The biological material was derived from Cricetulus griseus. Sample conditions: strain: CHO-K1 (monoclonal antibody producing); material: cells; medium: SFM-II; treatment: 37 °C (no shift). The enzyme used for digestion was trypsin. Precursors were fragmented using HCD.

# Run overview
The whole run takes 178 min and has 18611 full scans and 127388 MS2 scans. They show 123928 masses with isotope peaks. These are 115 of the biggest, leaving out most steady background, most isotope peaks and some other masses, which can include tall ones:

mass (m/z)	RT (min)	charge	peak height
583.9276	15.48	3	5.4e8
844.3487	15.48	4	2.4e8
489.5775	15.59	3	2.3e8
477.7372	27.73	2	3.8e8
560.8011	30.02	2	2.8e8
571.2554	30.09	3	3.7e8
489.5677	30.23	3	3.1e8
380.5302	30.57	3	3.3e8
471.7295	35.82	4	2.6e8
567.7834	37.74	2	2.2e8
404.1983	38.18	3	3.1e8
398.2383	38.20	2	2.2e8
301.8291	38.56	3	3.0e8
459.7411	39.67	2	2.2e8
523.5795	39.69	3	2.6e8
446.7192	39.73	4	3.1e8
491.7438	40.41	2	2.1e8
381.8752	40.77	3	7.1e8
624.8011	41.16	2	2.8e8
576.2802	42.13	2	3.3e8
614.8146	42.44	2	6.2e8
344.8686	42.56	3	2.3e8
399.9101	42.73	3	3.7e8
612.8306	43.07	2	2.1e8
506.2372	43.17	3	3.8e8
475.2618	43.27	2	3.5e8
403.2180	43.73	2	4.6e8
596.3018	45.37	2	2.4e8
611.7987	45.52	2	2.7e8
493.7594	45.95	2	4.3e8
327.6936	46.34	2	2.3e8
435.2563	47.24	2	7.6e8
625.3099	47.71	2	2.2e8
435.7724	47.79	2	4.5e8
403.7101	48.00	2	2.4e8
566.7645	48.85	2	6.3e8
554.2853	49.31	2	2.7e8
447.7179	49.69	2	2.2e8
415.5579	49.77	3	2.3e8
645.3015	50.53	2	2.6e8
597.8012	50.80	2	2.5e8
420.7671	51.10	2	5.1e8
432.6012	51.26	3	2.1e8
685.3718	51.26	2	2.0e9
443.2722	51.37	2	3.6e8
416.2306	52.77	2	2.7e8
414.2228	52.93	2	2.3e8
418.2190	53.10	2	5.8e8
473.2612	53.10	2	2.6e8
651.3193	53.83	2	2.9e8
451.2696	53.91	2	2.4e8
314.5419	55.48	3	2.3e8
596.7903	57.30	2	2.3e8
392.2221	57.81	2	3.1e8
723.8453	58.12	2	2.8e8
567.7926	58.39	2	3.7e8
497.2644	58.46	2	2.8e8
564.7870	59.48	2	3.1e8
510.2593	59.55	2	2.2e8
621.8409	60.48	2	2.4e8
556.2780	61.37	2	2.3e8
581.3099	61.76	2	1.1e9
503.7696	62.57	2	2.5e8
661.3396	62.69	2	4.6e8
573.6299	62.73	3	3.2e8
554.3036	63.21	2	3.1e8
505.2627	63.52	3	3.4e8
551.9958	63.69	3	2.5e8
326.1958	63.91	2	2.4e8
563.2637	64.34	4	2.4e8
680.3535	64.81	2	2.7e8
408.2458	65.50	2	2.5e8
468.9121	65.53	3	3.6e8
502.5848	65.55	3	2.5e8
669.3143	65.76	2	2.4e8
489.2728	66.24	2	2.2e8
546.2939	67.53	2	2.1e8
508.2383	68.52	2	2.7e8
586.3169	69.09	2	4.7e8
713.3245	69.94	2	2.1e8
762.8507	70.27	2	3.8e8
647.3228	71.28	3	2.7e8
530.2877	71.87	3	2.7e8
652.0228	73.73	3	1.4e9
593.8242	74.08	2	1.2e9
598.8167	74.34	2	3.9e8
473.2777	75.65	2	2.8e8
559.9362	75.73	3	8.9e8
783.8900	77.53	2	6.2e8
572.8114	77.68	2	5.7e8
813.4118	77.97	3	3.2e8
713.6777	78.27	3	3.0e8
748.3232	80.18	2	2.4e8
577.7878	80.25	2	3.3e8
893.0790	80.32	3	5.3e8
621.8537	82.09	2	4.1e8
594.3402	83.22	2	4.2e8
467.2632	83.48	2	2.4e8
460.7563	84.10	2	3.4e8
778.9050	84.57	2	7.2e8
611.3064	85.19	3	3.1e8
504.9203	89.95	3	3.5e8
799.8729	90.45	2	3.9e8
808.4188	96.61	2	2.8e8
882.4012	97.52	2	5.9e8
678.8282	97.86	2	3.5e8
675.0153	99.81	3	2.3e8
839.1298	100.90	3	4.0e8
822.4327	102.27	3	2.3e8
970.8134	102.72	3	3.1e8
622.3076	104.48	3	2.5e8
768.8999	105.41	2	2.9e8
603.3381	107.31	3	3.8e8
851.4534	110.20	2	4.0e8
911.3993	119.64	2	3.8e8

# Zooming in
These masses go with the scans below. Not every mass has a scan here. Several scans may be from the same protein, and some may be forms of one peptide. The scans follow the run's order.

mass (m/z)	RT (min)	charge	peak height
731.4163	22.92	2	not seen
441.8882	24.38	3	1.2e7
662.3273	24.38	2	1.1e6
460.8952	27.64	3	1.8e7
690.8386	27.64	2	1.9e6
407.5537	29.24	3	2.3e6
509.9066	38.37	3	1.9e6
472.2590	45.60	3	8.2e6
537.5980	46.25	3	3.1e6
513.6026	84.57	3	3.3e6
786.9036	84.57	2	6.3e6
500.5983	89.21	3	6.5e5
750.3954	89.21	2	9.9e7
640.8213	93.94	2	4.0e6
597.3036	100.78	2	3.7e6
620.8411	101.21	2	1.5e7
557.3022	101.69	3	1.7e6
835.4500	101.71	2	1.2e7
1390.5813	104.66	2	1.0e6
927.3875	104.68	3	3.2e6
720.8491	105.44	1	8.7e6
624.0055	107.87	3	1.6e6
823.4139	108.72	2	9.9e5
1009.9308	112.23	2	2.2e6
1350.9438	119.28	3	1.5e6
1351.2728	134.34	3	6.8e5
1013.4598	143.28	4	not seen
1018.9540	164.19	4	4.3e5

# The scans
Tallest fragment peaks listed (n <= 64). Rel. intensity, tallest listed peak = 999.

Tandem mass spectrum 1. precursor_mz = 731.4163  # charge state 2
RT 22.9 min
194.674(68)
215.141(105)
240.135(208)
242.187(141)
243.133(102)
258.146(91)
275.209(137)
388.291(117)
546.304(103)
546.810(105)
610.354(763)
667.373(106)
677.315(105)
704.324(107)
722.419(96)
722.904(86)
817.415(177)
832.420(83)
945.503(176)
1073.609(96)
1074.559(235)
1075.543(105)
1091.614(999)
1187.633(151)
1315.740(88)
Call: LEKPAKYEDIKK (prob. 0.90)
Peak annotations: y9 = 1091.614; y10(2+) = 610.354; b9 = 1074.559; EK-H2O internal = 240.135; b10 = 1187.633; IK internal = 242.187; y2 = 275.209; y3 = 388.291; PAKYED internal = 704.324; a2 = 215.141; y9(2+) iso1 = 546.810; y9(2+) = 546.304; b2 = 243.133; parent-H2O(2+) = 722.419; y9-H2O = 1073.609; EK internal = 258.146; b11 = 1315.740; parent-NH3(2+) = 722.904

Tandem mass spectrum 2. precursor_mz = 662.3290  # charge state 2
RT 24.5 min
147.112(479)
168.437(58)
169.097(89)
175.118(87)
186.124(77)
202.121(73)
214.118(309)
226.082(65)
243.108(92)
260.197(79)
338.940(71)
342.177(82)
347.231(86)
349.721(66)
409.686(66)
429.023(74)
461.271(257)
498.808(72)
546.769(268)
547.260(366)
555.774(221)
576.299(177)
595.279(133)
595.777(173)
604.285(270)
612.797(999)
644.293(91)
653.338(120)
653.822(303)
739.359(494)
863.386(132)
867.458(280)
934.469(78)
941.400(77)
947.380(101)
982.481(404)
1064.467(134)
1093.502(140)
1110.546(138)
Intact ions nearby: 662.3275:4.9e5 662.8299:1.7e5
Call: VNQDKYDNSLK (prob. 0.99)
Peak annotations: y10(2+) = 612.797; y6 = 739.359; y1 = 147.112; y8 = 982.481; y9-NH3(2+) = 547.260; b2 = 214.118; parent-NH3(2+) = 653.822; y7 = 867.458; y10-NH3(2+) = 604.285; y9-H2O(2+) = 546.769; y4 = 461.271; y9(2+) = 555.774; y5 = 576.299; y9-NH3 = 1093.502; y9 = 1110.546; b9 = 1064.467; b7 = 863.386; NQ internal = 243.108; y3 = 347.231; b3 = 342.177; y2 = 260.197; a2 = 186.124

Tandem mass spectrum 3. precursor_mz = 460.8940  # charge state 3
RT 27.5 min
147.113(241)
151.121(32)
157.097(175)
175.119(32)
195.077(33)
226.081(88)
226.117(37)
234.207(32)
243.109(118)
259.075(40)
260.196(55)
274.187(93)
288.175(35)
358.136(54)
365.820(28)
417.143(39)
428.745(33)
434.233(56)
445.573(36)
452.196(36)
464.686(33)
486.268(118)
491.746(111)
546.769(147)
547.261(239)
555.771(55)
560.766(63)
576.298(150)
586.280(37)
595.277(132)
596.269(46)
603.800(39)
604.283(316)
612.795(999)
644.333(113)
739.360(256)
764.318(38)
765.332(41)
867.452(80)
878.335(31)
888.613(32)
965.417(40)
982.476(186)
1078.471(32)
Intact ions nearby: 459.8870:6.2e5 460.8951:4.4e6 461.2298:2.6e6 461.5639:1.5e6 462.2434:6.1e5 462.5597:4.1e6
Against scan 2, this peptide measures about 57.02 Da heavier. Shared peaks include scan 2's y1, y2, y5, y6, y7, y8, y9(2+) and y10(2+).
Call: GVNQDKYDNSLK (prob. 0.99)
Peak annotations: y10(2+) = 612.795; y10-NH3(2+) = 604.283; y6 = 739.360; y1 = 147.113; y9-NH3(2+) = 547.261; y8 = 982.476; b2 = 157.097; y5 = 576.298; y9-H2O(2+) = 546.769; NQ internal = 243.109; y8(2+) = 491.746; y7 = 867.452; y7(2+) = 434.233; y9(2+) = 555.771; y2 = 260.196; NQD internal = 358.136; b8-NH3(2+) = 452.196

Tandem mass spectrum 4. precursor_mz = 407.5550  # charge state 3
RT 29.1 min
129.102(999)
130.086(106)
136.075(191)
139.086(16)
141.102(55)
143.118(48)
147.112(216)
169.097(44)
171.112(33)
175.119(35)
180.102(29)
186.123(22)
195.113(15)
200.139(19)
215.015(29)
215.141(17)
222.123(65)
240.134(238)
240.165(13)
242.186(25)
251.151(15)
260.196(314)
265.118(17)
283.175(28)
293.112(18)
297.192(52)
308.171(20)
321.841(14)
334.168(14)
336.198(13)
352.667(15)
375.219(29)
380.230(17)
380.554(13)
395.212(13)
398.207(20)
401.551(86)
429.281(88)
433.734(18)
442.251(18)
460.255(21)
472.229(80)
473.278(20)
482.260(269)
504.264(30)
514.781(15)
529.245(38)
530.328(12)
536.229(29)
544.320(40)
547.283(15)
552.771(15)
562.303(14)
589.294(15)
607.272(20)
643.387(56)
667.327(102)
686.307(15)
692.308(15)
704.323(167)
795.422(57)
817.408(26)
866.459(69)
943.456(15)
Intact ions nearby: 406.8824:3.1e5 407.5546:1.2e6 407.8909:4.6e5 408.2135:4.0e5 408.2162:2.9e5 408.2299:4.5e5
Call: EKPAKYEDIK (prob. 0.99)
Peak annotations: y1-H2O = 129.102; y2 = 260.196; y8(2+) = 482.260; b2-H2O = 240.134; y1 = 147.112; imm Y = 136.075; PAKYED internal = 704.323; y1-NH3 = 130.086; y5 = 667.327; parent-H2O(3+) = 401.551; b8-H2O(2+) = 472.229; y7 = 866.459; y6 = 795.422; KPA internal = 297.192; b3-H2O(2+) = 169.097; y4 = 504.264; KYED internal = 536.229; y3 = 375.219; y2-H2O = 242.186; PAKY internal = 460.255; AK internal = 200.139; y7(2+) = 433.734; YE internal = 293.112; YE-CO internal = 265.118; b8-H2O = 943.456; PAKYE internal = 589.294; y8(3+) = 321.841; y5(2+) = 334.168

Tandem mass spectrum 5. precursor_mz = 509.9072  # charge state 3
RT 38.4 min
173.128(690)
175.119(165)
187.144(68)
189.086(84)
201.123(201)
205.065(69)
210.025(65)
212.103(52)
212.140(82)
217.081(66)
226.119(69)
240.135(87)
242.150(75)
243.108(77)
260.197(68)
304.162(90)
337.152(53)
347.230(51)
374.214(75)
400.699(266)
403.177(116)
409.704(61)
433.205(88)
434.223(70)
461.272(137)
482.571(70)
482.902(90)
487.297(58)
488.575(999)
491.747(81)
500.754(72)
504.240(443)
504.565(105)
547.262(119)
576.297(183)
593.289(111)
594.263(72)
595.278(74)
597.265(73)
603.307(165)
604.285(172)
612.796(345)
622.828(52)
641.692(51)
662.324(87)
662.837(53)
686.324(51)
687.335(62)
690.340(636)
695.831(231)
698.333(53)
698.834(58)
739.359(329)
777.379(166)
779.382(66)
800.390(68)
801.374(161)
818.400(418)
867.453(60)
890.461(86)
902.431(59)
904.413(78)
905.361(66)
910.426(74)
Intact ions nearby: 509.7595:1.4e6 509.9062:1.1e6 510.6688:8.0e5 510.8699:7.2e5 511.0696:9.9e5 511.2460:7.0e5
Against scan 3, the neutral mass is about 147.04 Da heavier. The peaks in common include scan 3's y2, y5, y6, y7, y8(2+) and y10(2+).
Call: M[Oxidation]GVNQDKYDNSLK (prob. 0.99)
Peak annotations: parent-CH4SO(3+) = 488.575; parent-NH3(3+) = 504.240; y10(2+) = 612.796; y6 = 739.359; y5 = 576.297; y10-NH3(2+) = 604.285; y4 = 461.272; y9-NH3(2+) = 547.262; b3-CH4SO = 240.135; y11(2+) = 662.324; y8(2+) = 491.747; b6-CH4SO = 597.265; b2 = 205.065; y2 = 260.197; y7 = 867.453; y3 = 347.230

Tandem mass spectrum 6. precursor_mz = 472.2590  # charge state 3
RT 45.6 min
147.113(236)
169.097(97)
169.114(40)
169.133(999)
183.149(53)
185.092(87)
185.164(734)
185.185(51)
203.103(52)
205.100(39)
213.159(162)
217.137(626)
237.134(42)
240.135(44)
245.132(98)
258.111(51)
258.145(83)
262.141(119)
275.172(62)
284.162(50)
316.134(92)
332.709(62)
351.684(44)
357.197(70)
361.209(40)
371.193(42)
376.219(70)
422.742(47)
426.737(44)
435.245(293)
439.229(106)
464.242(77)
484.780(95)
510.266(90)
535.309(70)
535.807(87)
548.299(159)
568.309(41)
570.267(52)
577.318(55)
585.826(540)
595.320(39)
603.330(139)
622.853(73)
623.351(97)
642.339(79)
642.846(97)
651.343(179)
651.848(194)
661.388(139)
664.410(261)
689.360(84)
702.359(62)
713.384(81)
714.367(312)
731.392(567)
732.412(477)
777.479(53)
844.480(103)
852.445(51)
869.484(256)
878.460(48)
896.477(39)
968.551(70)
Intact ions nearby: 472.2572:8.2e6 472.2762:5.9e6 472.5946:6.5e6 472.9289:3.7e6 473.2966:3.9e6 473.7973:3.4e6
Call: LMTTVHAITATQK (prob. 0.99)
Peak annotations: a2 = 217.137; y11(2+) = 585.826; y8(2+) = 435.245; y8 = 869.484; y1 = 147.113; y12(2+) iso1 = 651.848; y12(2+) = 651.343; y5 = 548.299; y6 = 661.388; TTVH internal = 439.229; b2 = 245.132; y12-H2O(2+) iso1 = 642.846; y9(2+) = 484.780; TT-H2O internal = 185.092; y2-NH3 = 258.145; y12-H2O(2+) = 642.339; y3 = 376.219; y9 = 968.551; y2 = 275.172; y11-NH3(2+) = 577.318; TT internal = 203.103; y8-NH3(2+) = 426.737; VH internal = 237.134

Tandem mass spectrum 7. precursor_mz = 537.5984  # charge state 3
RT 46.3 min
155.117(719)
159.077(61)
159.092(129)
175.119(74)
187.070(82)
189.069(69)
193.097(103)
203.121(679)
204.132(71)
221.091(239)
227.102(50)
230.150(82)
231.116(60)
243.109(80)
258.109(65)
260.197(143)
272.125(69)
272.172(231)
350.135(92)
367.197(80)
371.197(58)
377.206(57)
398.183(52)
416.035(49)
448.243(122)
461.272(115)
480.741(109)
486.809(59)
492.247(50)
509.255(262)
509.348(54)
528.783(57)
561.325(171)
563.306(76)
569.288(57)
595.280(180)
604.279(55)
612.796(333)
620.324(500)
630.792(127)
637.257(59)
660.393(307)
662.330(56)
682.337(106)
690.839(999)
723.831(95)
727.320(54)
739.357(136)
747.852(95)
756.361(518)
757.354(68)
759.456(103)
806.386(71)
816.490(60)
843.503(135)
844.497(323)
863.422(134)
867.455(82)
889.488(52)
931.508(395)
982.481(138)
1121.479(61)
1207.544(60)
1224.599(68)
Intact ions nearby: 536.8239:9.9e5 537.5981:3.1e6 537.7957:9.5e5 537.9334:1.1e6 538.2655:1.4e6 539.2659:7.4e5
Relative to scan 3, this peptide measures about 230.11 Da heavier. The peaks in common include scan 3's y2, y6, y7, y8 and y10(2+).
Call: VMGVNQDKYDNSLK (prob. 0.99)
Peak annotations: y12(2+) = 690.839; a2 = 203.121; y13(2+) = 756.361; y10(2+) = 612.796; y2 = 260.197; y8 = 982.481; y6 = 739.357; y4 = 461.272; y13-NH3(2+) = 747.852; b13-H2O(2+) = 723.831; y7 = 867.455; b2 = 231.116; y11(2+) = 662.330; y10-NH3(2+) = 604.279

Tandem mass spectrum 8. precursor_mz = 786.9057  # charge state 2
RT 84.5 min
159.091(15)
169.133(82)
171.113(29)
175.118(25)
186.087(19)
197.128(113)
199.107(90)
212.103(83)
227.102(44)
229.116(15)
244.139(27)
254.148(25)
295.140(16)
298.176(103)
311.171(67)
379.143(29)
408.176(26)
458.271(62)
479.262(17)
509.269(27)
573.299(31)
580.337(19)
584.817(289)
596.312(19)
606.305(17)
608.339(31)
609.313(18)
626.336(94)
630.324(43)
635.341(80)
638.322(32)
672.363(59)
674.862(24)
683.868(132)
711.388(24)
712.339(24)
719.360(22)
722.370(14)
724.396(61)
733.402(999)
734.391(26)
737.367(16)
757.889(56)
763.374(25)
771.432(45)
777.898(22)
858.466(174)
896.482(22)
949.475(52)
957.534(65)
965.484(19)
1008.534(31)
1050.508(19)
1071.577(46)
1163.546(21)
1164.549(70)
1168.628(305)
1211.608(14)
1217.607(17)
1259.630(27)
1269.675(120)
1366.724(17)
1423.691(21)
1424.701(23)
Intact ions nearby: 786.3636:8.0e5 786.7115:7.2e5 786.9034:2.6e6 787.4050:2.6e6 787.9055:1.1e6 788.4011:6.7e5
Call: no reliable match

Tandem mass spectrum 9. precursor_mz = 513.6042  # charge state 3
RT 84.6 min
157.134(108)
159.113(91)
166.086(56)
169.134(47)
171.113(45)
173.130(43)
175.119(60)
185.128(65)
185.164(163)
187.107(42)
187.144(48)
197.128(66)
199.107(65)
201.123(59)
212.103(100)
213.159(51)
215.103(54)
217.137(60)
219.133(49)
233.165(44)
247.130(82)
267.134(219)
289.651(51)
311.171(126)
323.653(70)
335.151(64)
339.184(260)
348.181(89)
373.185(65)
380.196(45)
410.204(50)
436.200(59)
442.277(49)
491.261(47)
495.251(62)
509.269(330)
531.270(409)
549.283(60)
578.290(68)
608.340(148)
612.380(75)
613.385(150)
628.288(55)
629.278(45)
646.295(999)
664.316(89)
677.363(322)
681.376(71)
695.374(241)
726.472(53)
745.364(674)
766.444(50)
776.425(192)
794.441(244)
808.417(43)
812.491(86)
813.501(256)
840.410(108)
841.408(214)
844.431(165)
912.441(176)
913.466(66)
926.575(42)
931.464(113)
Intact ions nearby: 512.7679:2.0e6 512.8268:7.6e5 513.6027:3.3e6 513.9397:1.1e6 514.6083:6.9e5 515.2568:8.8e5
Call: VPTPNVSVVD[Dehydrated]LTC[Carbamidomethyl]R (prob. 0.60); alternatively VPTPNVSVVDLT[Dehydrated]C[Carbamidomethyl]R (prob. 0.25)
The peaks do not settle the modification site.
Peak annotations under the best match: y5 = 646.295; y6 = 745.364; y4-H2O = 531.270; b5 = 509.269; b7-H2O = 677.363; b8 = 794.441; b7 = 695.374; b8-H2O = 776.425; y7 = 844.431; b6 = 608.340; PNV internal = 311.171; y8 = 931.464; PN internal = 212.103; VS-CO internal = 159.113; y5(2+) = 323.653; b2 = 197.128; y8-H2O = 913.466; PT internal = 199.107; y6(2+) = 373.185; y2 = 335.151; y1 = 175.119; y4 = 549.283; y3 = 436.200; y5-H2O = 628.288; a8 = 766.444; PTPN internal = 410.204; b5-H2O = 491.261; a2 = 169.134; y5-NH3 = 629.278; PT-CO internal = 171.113; VS internal = 187.107

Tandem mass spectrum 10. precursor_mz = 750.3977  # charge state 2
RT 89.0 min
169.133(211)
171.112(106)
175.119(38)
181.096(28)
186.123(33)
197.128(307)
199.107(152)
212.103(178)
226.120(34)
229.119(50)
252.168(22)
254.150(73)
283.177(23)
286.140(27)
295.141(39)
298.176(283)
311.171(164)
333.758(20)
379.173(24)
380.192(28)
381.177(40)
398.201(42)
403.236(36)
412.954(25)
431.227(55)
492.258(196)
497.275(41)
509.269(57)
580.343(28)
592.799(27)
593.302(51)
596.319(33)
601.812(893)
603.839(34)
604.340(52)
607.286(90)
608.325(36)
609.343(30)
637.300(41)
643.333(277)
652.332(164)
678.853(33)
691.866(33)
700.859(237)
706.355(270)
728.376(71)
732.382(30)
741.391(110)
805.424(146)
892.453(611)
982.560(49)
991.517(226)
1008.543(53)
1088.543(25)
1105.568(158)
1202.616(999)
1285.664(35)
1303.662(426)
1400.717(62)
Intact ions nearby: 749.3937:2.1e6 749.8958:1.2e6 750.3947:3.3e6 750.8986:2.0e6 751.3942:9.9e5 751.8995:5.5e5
Call: VPTPNVSVVDLTCR (prob. 0.99)
Peak annotations: y11 = 1202.616; y11(2+) = 601.812; y8 = 892.453; y12 = 1303.662; b2 = 197.128; b3 = 298.176; y12-H2O(2+) = 643.333; y6 = 706.355; y13(2+) = 700.859; y9 = 991.517; a2 = 169.133; y4 = 492.258; PN internal = 212.103; PNV internal = 311.171; y12(2+) = 652.332; y10 = 1105.568; PT internal = 199.107; y7 = 805.424; parent-H2O(2+) = 741.391; PT-CO internal = 171.112; y5 = 607.286; y13 = 1400.717; b5 = 509.269; b10 = 1008.543; y11-NH3(2+) = 593.302; DL internal = 229.119; PNVS internal = 398.201; y1 = 175.119; y12-H2O = 1285.664; y13-H2O(2+) = 691.866; PT-H2O internal = 181.096; y11-H2O(2+) = 592.799; y10-NH3 = 1088.543; y3 = 379.173

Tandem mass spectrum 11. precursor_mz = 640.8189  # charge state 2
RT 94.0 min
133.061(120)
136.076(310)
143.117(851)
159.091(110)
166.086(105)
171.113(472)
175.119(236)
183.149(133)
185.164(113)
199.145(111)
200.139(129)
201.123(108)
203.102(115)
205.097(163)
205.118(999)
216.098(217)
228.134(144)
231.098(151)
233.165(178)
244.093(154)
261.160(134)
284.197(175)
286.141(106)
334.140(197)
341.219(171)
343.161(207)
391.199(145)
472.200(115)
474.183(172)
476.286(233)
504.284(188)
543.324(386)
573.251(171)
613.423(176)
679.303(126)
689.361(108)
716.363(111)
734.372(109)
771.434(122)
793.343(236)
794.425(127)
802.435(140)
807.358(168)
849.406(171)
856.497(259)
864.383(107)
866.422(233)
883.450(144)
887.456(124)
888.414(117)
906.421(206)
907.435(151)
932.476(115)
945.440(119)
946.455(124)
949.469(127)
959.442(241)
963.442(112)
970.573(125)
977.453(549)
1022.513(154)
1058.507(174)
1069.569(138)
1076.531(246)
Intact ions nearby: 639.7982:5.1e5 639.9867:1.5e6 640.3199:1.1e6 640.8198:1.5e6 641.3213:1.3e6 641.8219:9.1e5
Call: GILGYTEDQVVS (prob. 0.99)
Peak annotations: y2 = 205.118; a2 = 143.117; b9 = 977.453; b2 = 171.113; imm Y = 136.076; b10 = 1076.531; b9-H2O = 959.442; a5 = 476.286; DQV internal = 343.161; b5 = 504.284; b3 = 284.197; b10-H2O = 1058.507; TEDQ internal = 474.183; b8 = 849.406; b4 = 341.219; a9 = 949.469; b7-H2O = 716.363; b7 = 734.372

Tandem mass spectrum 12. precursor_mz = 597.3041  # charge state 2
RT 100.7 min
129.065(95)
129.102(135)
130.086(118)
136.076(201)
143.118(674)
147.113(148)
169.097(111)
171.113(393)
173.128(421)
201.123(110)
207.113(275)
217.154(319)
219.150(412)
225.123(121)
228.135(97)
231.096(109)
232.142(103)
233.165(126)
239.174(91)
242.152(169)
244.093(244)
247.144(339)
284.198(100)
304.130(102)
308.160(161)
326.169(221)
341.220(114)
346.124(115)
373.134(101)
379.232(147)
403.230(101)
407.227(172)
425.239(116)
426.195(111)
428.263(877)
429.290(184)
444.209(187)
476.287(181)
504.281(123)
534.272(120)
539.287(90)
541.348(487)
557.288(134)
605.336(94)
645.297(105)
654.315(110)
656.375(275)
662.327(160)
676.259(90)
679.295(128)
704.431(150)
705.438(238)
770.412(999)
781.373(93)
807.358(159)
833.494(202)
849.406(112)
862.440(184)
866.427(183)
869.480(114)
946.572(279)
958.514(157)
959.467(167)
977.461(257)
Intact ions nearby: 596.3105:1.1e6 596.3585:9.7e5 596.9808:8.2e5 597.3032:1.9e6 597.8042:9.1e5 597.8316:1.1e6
Relative to scan 11, the neutral mass is about 87.03 Da lighter. The peaks in common include that scan's b2, b3, b4, b5, b8 and b9.
Call: GILGYTEDQVV (prob. 0.85)
Peak annotations: a2 = 143.118; b2 = 171.113; y2 = 217.154; b9 = 977.461; imm Y = 136.076; a5 = 476.287; b5 = 504.281; b4 = 341.220; b8 = 849.406; b3 = 284.198; b6 = 605.336

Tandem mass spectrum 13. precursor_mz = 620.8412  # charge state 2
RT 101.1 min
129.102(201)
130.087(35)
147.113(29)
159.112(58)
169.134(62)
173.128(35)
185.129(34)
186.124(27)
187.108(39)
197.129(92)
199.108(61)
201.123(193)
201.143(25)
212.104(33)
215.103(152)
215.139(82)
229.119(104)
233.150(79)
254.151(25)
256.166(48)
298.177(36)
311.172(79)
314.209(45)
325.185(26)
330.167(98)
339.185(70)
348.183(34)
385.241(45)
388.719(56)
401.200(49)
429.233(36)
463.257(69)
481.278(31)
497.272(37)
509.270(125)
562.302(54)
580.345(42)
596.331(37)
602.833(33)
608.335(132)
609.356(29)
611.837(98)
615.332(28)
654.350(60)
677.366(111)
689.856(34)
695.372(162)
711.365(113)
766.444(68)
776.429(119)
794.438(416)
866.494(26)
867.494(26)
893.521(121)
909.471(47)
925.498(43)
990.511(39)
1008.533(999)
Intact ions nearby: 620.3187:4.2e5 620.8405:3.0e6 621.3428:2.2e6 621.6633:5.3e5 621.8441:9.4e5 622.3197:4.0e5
Against scan 10, the neutral mass is about 259.11 Da lighter. The peaks in common include that scan's b2, b3, b5 and b10. Moved by the same mass: that scan's y4 to 233.150 (y2 here), y5 to 348.183 (y3 here).
Call: VPTPNVSVVDLT (prob. 0.98)
Peak annotations: b10 = 1008.533; b8 = 794.438; DL-CO internal = 201.123; b7 = 695.372; VD internal = 215.103; b6 = 608.335; b5 = 509.270; b9 = 893.521; b8-H2O = 776.429; b7-H2O = 677.366; DL internal = 229.119; parent-H2O(2+) = 611.837; y3-H2O = 330.167; b2 = 197.129; y2-H2O = 215.139; y2 = 233.150; PNV internal = 311.172; a8 = 766.444; a2 = 169.134; PT internal = 199.108; VS-CO internal = 159.112; SVVD internal = 401.200; y9-H2O = 925.498; a6 = 580.345; b10-H2O = 990.511; VS internal = 187.108; PNVSV internal = 497.272; b3 = 298.177; y4-H2O = 429.233; y3 = 348.183; PN internal = 212.104; a5 = 481.278; y6-H2O = 615.332

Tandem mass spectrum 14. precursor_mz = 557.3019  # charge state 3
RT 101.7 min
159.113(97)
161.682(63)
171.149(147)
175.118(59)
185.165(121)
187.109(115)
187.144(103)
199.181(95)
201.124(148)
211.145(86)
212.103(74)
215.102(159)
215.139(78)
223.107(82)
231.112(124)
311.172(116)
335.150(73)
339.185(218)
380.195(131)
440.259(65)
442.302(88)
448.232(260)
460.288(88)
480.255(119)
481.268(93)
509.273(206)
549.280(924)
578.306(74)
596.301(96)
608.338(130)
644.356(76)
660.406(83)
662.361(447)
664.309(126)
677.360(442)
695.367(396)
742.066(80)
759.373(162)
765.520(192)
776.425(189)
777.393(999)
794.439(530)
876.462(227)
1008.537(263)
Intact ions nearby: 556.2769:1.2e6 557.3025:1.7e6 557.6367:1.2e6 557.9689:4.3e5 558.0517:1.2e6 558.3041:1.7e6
Relative to scan 10, this peptide measures about 170.10 Da heavier. Recurring here: scan 10's b5 and b10. Moved by the same mass: that scan's y3 to 549.280 (y4 here), y4 to 662.361 (y5 here), y5 to 777.393 (y6 here), y6 to 876.462 (y7 here).
Call: VPTPNVSVVDLTC[Carbamidomethyl]RL (prob. 0.98)
Peak annotations: y6 = 777.393; y4 = 549.280; b8 = 794.439; y5 = 662.361; b7-H2O = 677.360; b7 = 695.367; b10 = 1008.537; y3 = 448.232; y7 = 876.462; b5 = 509.273; b8-H2O = 776.425; y6-H2O = 759.373; VD internal = 215.102; y6-H2O(2+) = 380.195; b6 = 608.338; PNV internal = 311.172; VS internal = 187.109; LT-CO internal = 187.144; VS-CO internal = 159.113; PTPNVS internal = 596.301; LT internal = 215.139; y5-H2O = 644.356; PN internal = 212.103

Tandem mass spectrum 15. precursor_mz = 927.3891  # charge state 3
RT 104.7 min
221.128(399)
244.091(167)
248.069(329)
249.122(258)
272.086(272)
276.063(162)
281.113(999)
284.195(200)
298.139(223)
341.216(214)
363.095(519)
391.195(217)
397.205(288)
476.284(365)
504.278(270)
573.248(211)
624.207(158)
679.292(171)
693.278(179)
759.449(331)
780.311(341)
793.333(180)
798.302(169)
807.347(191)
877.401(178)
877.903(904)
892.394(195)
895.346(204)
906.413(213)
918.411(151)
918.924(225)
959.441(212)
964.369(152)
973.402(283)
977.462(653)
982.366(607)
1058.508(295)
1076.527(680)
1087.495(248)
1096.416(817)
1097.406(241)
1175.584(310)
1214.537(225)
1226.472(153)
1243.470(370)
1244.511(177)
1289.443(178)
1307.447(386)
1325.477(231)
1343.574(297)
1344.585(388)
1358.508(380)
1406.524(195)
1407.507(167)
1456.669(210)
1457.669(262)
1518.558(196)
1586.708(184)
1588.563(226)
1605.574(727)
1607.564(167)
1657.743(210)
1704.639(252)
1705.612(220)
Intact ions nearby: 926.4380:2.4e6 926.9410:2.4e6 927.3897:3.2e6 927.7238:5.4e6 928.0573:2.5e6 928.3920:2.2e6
Compared with scan 11, the neutral mass is about 1499.52 Da heavier. The peaks in common include scan 11's b3, b4, b5, b9 and b10. Shifted by that mass: that scan's y2 to 1704.639 (y15 here).
Call: GILGYTEDQVVSC[Carbamidomethyl]DFNSDSHSSTFD (prob. 0.99)
Peak annotations: y2 = 281.113; y10 = 1096.416; y14 = 1605.574; b10 = 1076.527; b9 = 977.462; y9 = 982.366; SC[Carbamidomethyl]D internal = 363.095; TF-CO internal = 221.128; y12 = 1358.508; y11 = 1243.470; a5 = 476.284; y7 = 780.311; SC[Carbamidomethyl] internal = 248.069; b11 = 1175.584; b10-H2O = 1058.508; b5 = 504.278; TF internal = 249.122; y15 = 1704.639; y14-NH3 = 1588.563; b4 = 341.216; b9-H2O = 959.441; y8 = 895.346; b3 = 284.195; y13 = 1518.558; y6 = 693.278; DQ internal = 244.091; C[Carbamidomethyl]D internal = 276.063; y11-NH3 = 1226.472; y9-H2O = 964.369

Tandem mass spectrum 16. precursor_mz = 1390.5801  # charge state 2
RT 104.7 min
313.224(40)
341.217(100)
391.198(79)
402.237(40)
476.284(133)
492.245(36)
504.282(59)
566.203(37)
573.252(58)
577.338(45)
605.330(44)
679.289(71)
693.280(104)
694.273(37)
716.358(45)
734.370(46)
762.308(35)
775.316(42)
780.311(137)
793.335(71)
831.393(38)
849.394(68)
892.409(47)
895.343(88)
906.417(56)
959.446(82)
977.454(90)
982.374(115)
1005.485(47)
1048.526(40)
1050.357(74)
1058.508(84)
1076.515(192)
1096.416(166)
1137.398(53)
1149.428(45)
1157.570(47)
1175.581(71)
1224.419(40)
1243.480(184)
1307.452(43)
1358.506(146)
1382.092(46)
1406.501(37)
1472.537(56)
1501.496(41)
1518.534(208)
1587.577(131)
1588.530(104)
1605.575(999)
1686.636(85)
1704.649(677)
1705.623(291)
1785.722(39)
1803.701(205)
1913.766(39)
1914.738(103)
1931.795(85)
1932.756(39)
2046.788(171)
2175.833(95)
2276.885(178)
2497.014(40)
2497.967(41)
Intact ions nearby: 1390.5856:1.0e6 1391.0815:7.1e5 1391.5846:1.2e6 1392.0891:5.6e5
Same neutral mass as scan 15, at another charge and at about the same time. Shared peaks include that scan's y8, y9, y10, y11, y12, y13, y14 and y15.
Call: GILGYTEDQVVSC[Carbamidomethyl]DFNSDSHSSTFD (prob. 0.99)
Peak annotations: y14 = 1605.575; y15 = 1704.649; y13 = 1518.534; y16 = 1803.701; b10 = 1076.515; y11 = 1243.480; y20 = 2276.885; y18 = 2046.788; y10 = 1096.416; y12 = 1358.506; y7 = 780.311; a5 = 476.284; y14-H2O = 1587.577; y9 = 982.374; y6 = 693.280; y14-NH3 = 1588.530; y17-NH3 = 1914.738; b4 = 341.217; y19 = 2175.833; b9 = 977.454; y8 = 895.343; y17 = 1931.795; y15-H2O = 1686.636; b10-H2O = 1058.508; b9-H2O = 959.446; b11 = 1175.581; b8 = 849.394; b5 = 504.282; b11-H2O = 1157.570; b7 = 734.370; b7-H2O = 716.358; b6 = 605.330; y13-NH3 = 1501.496; a10 = 1048.526; a4 = 313.224; y16-H2O = 1785.722; y17-H2O = 1913.766; b8-H2O = 831.393; y7-H2O = 762.308

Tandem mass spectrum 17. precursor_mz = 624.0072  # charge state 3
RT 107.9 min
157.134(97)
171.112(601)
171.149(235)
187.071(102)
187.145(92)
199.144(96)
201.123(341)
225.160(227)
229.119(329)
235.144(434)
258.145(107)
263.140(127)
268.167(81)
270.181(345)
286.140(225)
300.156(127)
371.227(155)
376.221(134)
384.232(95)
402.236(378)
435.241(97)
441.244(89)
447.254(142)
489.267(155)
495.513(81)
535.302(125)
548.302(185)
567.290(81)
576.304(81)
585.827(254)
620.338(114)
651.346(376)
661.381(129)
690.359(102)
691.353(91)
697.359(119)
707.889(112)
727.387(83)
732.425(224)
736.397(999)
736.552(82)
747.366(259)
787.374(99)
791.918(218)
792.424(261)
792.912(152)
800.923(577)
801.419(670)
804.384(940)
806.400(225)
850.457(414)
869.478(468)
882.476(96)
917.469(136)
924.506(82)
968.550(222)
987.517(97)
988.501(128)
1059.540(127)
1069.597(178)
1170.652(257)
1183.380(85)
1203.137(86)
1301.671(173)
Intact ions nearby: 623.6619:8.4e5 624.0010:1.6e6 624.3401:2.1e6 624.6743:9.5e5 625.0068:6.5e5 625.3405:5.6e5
Against scan 6, the neutral mass is about 455.24 Da heavier. The peaks in common include that scan's y3, y5, y6, y8, y8(2+), y9, y11(2+) and y12(2+).
Call: GIVEGLMTTVHAITATQK (prob. 0.99)
Peak annotations: y14(2+) = 736.397; b8 = 801.419; b2 = 171.112; y15(2+) = 800.923; y8 = 869.478; y16(2+) = 850.457; y12(2+) = 651.346; b3 = 270.181; TV internal = 201.123; VE internal = 229.119; y15-H2O(2+) iso1 = 792.424; y11 = 1170.652; y11(2+) = 585.827; VEG internal = 286.140; y7 = 732.425; y9 = 968.550; y15-H2O(2+) = 791.918; y5 = 548.302; y10 = 1069.597; y12 = 1301.671; y4 = 447.254; y3 = 376.221; y6 = 661.381; EGL internal = 300.156; y10(2+) = 535.302; y13(2+) = 707.889; y2-NH3 = 258.145; EG internal = 187.071; y8(2+) = 435.241; y14-H2O(2+) = 727.387

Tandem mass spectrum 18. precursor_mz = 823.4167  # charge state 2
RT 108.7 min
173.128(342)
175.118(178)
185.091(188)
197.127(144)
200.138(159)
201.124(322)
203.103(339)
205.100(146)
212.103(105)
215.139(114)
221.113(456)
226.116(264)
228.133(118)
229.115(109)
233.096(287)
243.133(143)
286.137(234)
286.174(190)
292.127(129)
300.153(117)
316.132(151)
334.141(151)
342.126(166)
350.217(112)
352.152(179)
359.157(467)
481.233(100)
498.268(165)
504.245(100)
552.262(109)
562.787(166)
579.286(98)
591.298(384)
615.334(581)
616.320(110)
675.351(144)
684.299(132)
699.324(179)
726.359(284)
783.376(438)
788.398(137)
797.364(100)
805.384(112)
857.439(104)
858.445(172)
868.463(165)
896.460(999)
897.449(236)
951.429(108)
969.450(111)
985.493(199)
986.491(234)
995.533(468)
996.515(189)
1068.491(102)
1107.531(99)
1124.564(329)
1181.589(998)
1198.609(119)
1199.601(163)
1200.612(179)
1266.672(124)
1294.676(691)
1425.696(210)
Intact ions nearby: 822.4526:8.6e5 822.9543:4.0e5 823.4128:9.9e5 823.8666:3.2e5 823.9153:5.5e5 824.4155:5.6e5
Call: VIHDNFGIVEGLMTT (prob. 0.90); alternatively VIHNDFGIVEGLMTT (prob. 0.10)
Two adjacent residues could be the other way round.
Peak annotations under the best match: b8 = 896.460; b11 = 1181.589; b12 = 1294.676; b9 = 995.533; y2 = 221.113; b7 = 783.376; b11(2+) = 591.298; y2-H2O = 203.103; b10 = 1124.564; VE-CO internal = 201.124; MT internal = 233.096; b6 = 726.359; VEG internal = 286.137; y3 = 352.152; b10(2+) = 562.787; b9(2+) = 498.268; a8 = 868.463; y3-H2O = 334.141; MT-CO internal = 205.100; a12 = 1266.672; EGL internal = 300.153; b3 = 350.217; VE internal = 229.115; y5-H2O = 504.245; b10-NH3 = 1107.531; b5 = 579.286

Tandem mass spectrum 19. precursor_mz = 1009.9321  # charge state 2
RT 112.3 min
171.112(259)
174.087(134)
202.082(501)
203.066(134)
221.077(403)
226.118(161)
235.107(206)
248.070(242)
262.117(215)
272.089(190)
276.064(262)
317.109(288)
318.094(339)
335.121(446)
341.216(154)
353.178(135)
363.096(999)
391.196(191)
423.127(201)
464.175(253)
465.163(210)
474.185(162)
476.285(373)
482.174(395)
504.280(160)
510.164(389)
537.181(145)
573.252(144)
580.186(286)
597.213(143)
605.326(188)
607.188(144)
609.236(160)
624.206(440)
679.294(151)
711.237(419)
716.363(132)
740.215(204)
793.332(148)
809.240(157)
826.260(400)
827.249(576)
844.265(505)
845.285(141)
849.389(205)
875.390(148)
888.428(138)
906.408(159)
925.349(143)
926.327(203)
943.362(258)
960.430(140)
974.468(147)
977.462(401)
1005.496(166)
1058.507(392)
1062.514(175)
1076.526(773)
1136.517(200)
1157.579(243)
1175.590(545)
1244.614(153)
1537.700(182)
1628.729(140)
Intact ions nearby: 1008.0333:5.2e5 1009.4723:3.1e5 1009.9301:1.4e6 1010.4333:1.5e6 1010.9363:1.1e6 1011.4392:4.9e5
Against scan 11, this peptide measures about 738.23 Da heavier. Shared peaks include that scan's b2, b4, b5, b8, b9 and b10. Shifted by that mass: scan 11's y2 to 943.362 (y8 here).
Call: GILGYTEDQVVSC[Carbamidomethyl]DFNSD (prob. 0.99)
Peak annotations: SC[Carbamidomethyl]D internal = 363.096; b10 = 1076.526; y7-NH3 = 827.249; b11 = 1175.590; y7 = 844.265; NS internal = 202.082; y3 = 335.121; y2 = 221.077; b9 = 977.462; y7-H2O = 826.260; b10-H2O = 1058.507; SC[Carbamidomethyl]DF internal = 510.164; a5 = 476.285; y3-NH3 = 318.094; y3-H2O = 317.109; y5-NH3 = 580.186; C[Carbamidomethyl]D internal = 276.064; b2 = 171.112; y8 = 943.362; y4-H2O = 464.175; b11-H2O = 1157.579; SC[Carbamidomethyl] internal = 248.070; FN internal = 262.117; y4-NH3 = 465.163; b8 = 849.389; y6-NH3 = 740.215; y8-NH3 = 926.327; b6 = 605.326; b14 = 1537.700; b5 = 504.280; b4 = 341.216; b12-H2O = 1244.614; y8-H2O = 925.349; y5 = 597.213; b9-NH3 = 960.430; NS-CO internal = 174.087; y2-H2O = 203.066; b7-H2O = 716.363

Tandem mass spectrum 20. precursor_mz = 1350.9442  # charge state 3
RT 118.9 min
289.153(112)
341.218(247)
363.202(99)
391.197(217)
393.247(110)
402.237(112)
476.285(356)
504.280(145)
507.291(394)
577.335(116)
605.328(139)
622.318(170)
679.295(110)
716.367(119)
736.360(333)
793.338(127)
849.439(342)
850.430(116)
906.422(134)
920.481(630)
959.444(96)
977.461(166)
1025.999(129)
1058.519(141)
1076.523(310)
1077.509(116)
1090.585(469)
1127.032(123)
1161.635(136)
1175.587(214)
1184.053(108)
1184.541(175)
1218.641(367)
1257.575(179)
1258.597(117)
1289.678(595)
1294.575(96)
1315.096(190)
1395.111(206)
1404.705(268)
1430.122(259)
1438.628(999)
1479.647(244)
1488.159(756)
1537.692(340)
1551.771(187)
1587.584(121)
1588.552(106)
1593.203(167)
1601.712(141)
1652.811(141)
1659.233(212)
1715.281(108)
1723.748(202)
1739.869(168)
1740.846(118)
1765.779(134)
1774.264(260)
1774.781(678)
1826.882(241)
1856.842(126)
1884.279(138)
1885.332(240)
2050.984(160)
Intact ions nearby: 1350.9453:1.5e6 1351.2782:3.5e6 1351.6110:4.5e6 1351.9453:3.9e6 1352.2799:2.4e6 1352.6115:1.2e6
Compared with scan 16, the neutral mass is about 1270.67 Da heavier. The peaks in common include scan 16's b4, b5, b6, b9, b10 and b11. Shifted by that mass: scan 16's y7 to 2050.984 (y20 here).
Call: GILGYTEDQVVSC[Carbamidomethyl]DFNSDSHSSTFDAGAGIALNDNFVK (prob. 0.99)
Peak annotations: y27(2+) = 1438.628; y28(2+) = 1488.159; y33(2+) iso1 = 1774.781; y8 = 920.481; y13 = 1289.678; y10 = 1090.585; y4 = 507.291; y12 = 1218.641; a5 = 476.285; y7 = 849.439; b14 = 1537.692; y6 = 736.360; b10 = 1076.523; y14 = 1404.705; y33(2+) = 1774.264; y27-NH3(2+) = 1430.122; b4 = 341.218; y28-NH3(2+) = 1479.647; y18 = 1826.882; b11 = 1175.587; y31(2+) = 1659.233; y26(2+) = 1395.111; y32(2+) = 1723.748; y25(2+) = 1315.096; y15 = 1551.771; y24(2+) = 1257.575; y5 = 622.318; y17 = 1739.869; b31-NH3(2+) = 1593.203; b9 = 977.461; y20 = 2050.984; b5 = 504.280; b31(2+) = 1601.712; b10-H2O = 1058.519; y16 = 1652.811; b6 = 605.328; y11 = 1161.635; y33-NH3(2+) = 1765.779; y20(2+) = 1025.999; y22(2+) = 1127.032; b7-H2O = 716.367; a6 = 577.335; y3 = 393.247; b33(2+) = 1715.281; y23(2+) = 1184.053; b9-H2O = 959.444

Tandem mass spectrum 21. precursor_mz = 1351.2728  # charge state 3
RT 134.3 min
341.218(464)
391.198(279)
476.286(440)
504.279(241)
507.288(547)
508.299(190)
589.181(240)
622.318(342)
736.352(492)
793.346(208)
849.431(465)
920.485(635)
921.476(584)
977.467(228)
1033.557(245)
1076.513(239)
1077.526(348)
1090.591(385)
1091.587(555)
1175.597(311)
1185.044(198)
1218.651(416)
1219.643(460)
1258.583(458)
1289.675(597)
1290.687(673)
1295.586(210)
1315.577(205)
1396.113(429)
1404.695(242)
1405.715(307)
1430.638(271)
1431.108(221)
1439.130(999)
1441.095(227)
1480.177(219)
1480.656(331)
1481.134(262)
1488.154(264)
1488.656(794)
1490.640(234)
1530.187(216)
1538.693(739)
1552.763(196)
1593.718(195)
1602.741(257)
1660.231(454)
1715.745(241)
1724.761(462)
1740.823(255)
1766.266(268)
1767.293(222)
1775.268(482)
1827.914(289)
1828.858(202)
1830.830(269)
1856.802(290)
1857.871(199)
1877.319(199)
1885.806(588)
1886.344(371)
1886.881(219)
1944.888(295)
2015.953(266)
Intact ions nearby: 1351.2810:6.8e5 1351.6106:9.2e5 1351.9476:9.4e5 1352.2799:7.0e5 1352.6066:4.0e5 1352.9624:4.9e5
Call: GILGYTEDQVVSC[Carbamidomethyl]DFN[Deamidated]SDSHSSTFDAGAGIALNDNFVK (prob. 0.30)
Peak annotations: y27(2+) = 1439.130; y28(2+) = 1488.656; y13 iso1 = 1290.687; y8 = 920.485; y13 = 1289.675; y4 = 507.288; y6 = 736.352; y7 = 849.431; b4 = 341.218; a5 = 476.286; y12 = 1218.651; y10 = 1090.591; y5 = 622.318; b11 = 1175.597; y33-NH3(2+) = 1766.266; y9 = 1033.557; y14 = 1404.695; b33(2+) = 1715.745; b5 = 504.279; b10 = 1076.513; b9 = 977.467; y25(2+) = 1315.577; y30-NH3(2+) = 1593.718

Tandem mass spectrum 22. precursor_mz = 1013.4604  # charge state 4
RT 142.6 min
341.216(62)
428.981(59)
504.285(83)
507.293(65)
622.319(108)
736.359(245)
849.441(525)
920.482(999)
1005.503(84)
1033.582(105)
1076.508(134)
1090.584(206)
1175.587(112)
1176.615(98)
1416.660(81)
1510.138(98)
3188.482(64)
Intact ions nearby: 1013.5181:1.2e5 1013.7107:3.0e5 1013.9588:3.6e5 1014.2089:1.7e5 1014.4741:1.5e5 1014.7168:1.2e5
Same neutral mass as scan 20, in a different charge state, but 24 min later. Shared peaks include scan 20's b10, b11, y4, y5, y6, y7, y8 and y10.
Call: GILGYTEDQVVSC[Carbamidomethyl]DFNSDSHSSTFDAGAGIALNDNFVK (prob. 0.90)
Peak annotations: y8 = 920.482; y7 = 849.441; y6 = 736.359; y10 = 1090.584; b10 = 1076.508; b11 = 1175.587; y5 = 622.319; y9 = 1033.582; b5 = 504.285; y4 = 507.293; b4 = 341.216

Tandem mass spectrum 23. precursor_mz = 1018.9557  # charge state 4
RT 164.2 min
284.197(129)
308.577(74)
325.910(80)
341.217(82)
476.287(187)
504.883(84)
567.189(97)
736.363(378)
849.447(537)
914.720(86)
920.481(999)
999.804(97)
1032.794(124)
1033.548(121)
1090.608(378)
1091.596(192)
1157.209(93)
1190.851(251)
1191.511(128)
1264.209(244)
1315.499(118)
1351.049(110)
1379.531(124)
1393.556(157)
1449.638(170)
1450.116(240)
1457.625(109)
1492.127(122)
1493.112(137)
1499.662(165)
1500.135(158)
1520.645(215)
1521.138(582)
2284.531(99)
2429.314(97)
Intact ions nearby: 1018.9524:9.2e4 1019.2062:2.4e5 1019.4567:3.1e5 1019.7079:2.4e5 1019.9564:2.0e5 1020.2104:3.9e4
Call: GILGYTEDQVVSC[Carbamidomethyl]DFNSDSHSSTFDAGAGIALNDNFVK plus a sodium ion in place of a proton (+21.982 Da), site not determined (prob. 0.40)
Peak annotations: y8 = 920.481; b29(2+) iso1 = 1521.138; y7 = 849.447; y6 = 736.363; y10 = 1090.608; b29(2+) = 1520.645; y27(2+) = 1449.638; b3 = 284.197; y29(3+) = 1032.794; b28(2+) = 1492.127; y9 = 1033.548; b4 = 341.217

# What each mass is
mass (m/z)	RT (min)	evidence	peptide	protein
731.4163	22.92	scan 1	LEKPAKYEDIKK	GAPDH
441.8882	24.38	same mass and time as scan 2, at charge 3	VNQDKYDNSLK	GAPDH
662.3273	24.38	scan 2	VNQDKYDNSLK	GAPDH
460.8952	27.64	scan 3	GVNQDKYDNSLK	GAPDH
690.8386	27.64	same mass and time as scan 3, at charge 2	GVNQDKYDNSLK	GAPDH
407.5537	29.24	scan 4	EKPAKYEDIK	GAPDH
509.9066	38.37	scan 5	M[Oxidation]GVNQDKYDNSLK	GAPDH
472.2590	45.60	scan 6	LMTTVHAITATQK	GAPDH
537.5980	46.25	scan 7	VMGVNQDKYDNSLK	GAPDH
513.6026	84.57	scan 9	VPTPNVSVVD[Dehydrated]LTC[Carbamidomethyl]R (site uncertain)	GAPDH
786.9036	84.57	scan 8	unknown	-
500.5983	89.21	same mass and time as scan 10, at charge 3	VPTPNVSVVDLTCR	GAPDH
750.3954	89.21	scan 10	VPTPNVSVVDLTCR	GAPDH
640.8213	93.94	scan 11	GILGYTEDQVVS	GAPDH
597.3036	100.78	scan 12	GILGYTEDQVV	GAPDH
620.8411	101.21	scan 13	VPTPNVSVVDLT	GAPDH
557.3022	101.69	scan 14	VPTPNVSVVDLTC[Carbamidomethyl]RL	GAPDH
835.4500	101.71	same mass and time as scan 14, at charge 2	VPTPNVSVVDLTC[Carbamidomethyl]RL	GAPDH
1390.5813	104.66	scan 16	GILGYTEDQVVSC[Carbamidomethyl]DFNSDSHSSTFD	GAPDH
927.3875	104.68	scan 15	GILGYTEDQVVSC[Carbamidomethyl]DFNSDSHSSTFD	GAPDH
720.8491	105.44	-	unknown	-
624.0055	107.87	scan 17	GIVEGLMTTVHAITATQK	GAPDH
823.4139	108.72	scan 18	VIHDNFGIVEGLMTT	GAPDH
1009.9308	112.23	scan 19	GILGYTEDQVVSC[Carbamidomethyl]DFNSD	GAPDH
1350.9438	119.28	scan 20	GILGYTEDQVVSC[Carbamidomethyl]DFNSDSHSSTFDAGAGIALNDNFVK	GAPDH
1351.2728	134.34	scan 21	GILGYTEDQVVSC[Carbamidomethyl]DFN[Deamidated]SDSHSSTFDAGAGIALNDNFVK (only a guess)	GAPDH, if the peptide is right
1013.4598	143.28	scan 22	GILGYTEDQVVSC[Carbamidomethyl]DFNSDSHSSTFDAGAGIALNDNFVK	GAPDH
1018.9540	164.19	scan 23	GILGYTEDQVVSC[Carbamidomethyl]DFNSDSHSSTFDAGAGIALNDNFVK plus a sodium ion in place of a proton (+21.982 Da), site not determined (only a guess)	GAPDH, if the peptide is right

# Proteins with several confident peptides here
- Scans 1, 2, 3, 4, 5, 6, 7, 9, 10, 11, 12, 13, 14, 15, 16, 17, 18, 19, 20 and 22: 17 peptides of Glyceraldehyde-3-phosphate dehydrogenase (GAPDH, P17244). These scans cover residues 130-143, 161-184, 233-258 and 270-307 of its 333 residues. Scans 21 and 23 may belong here too.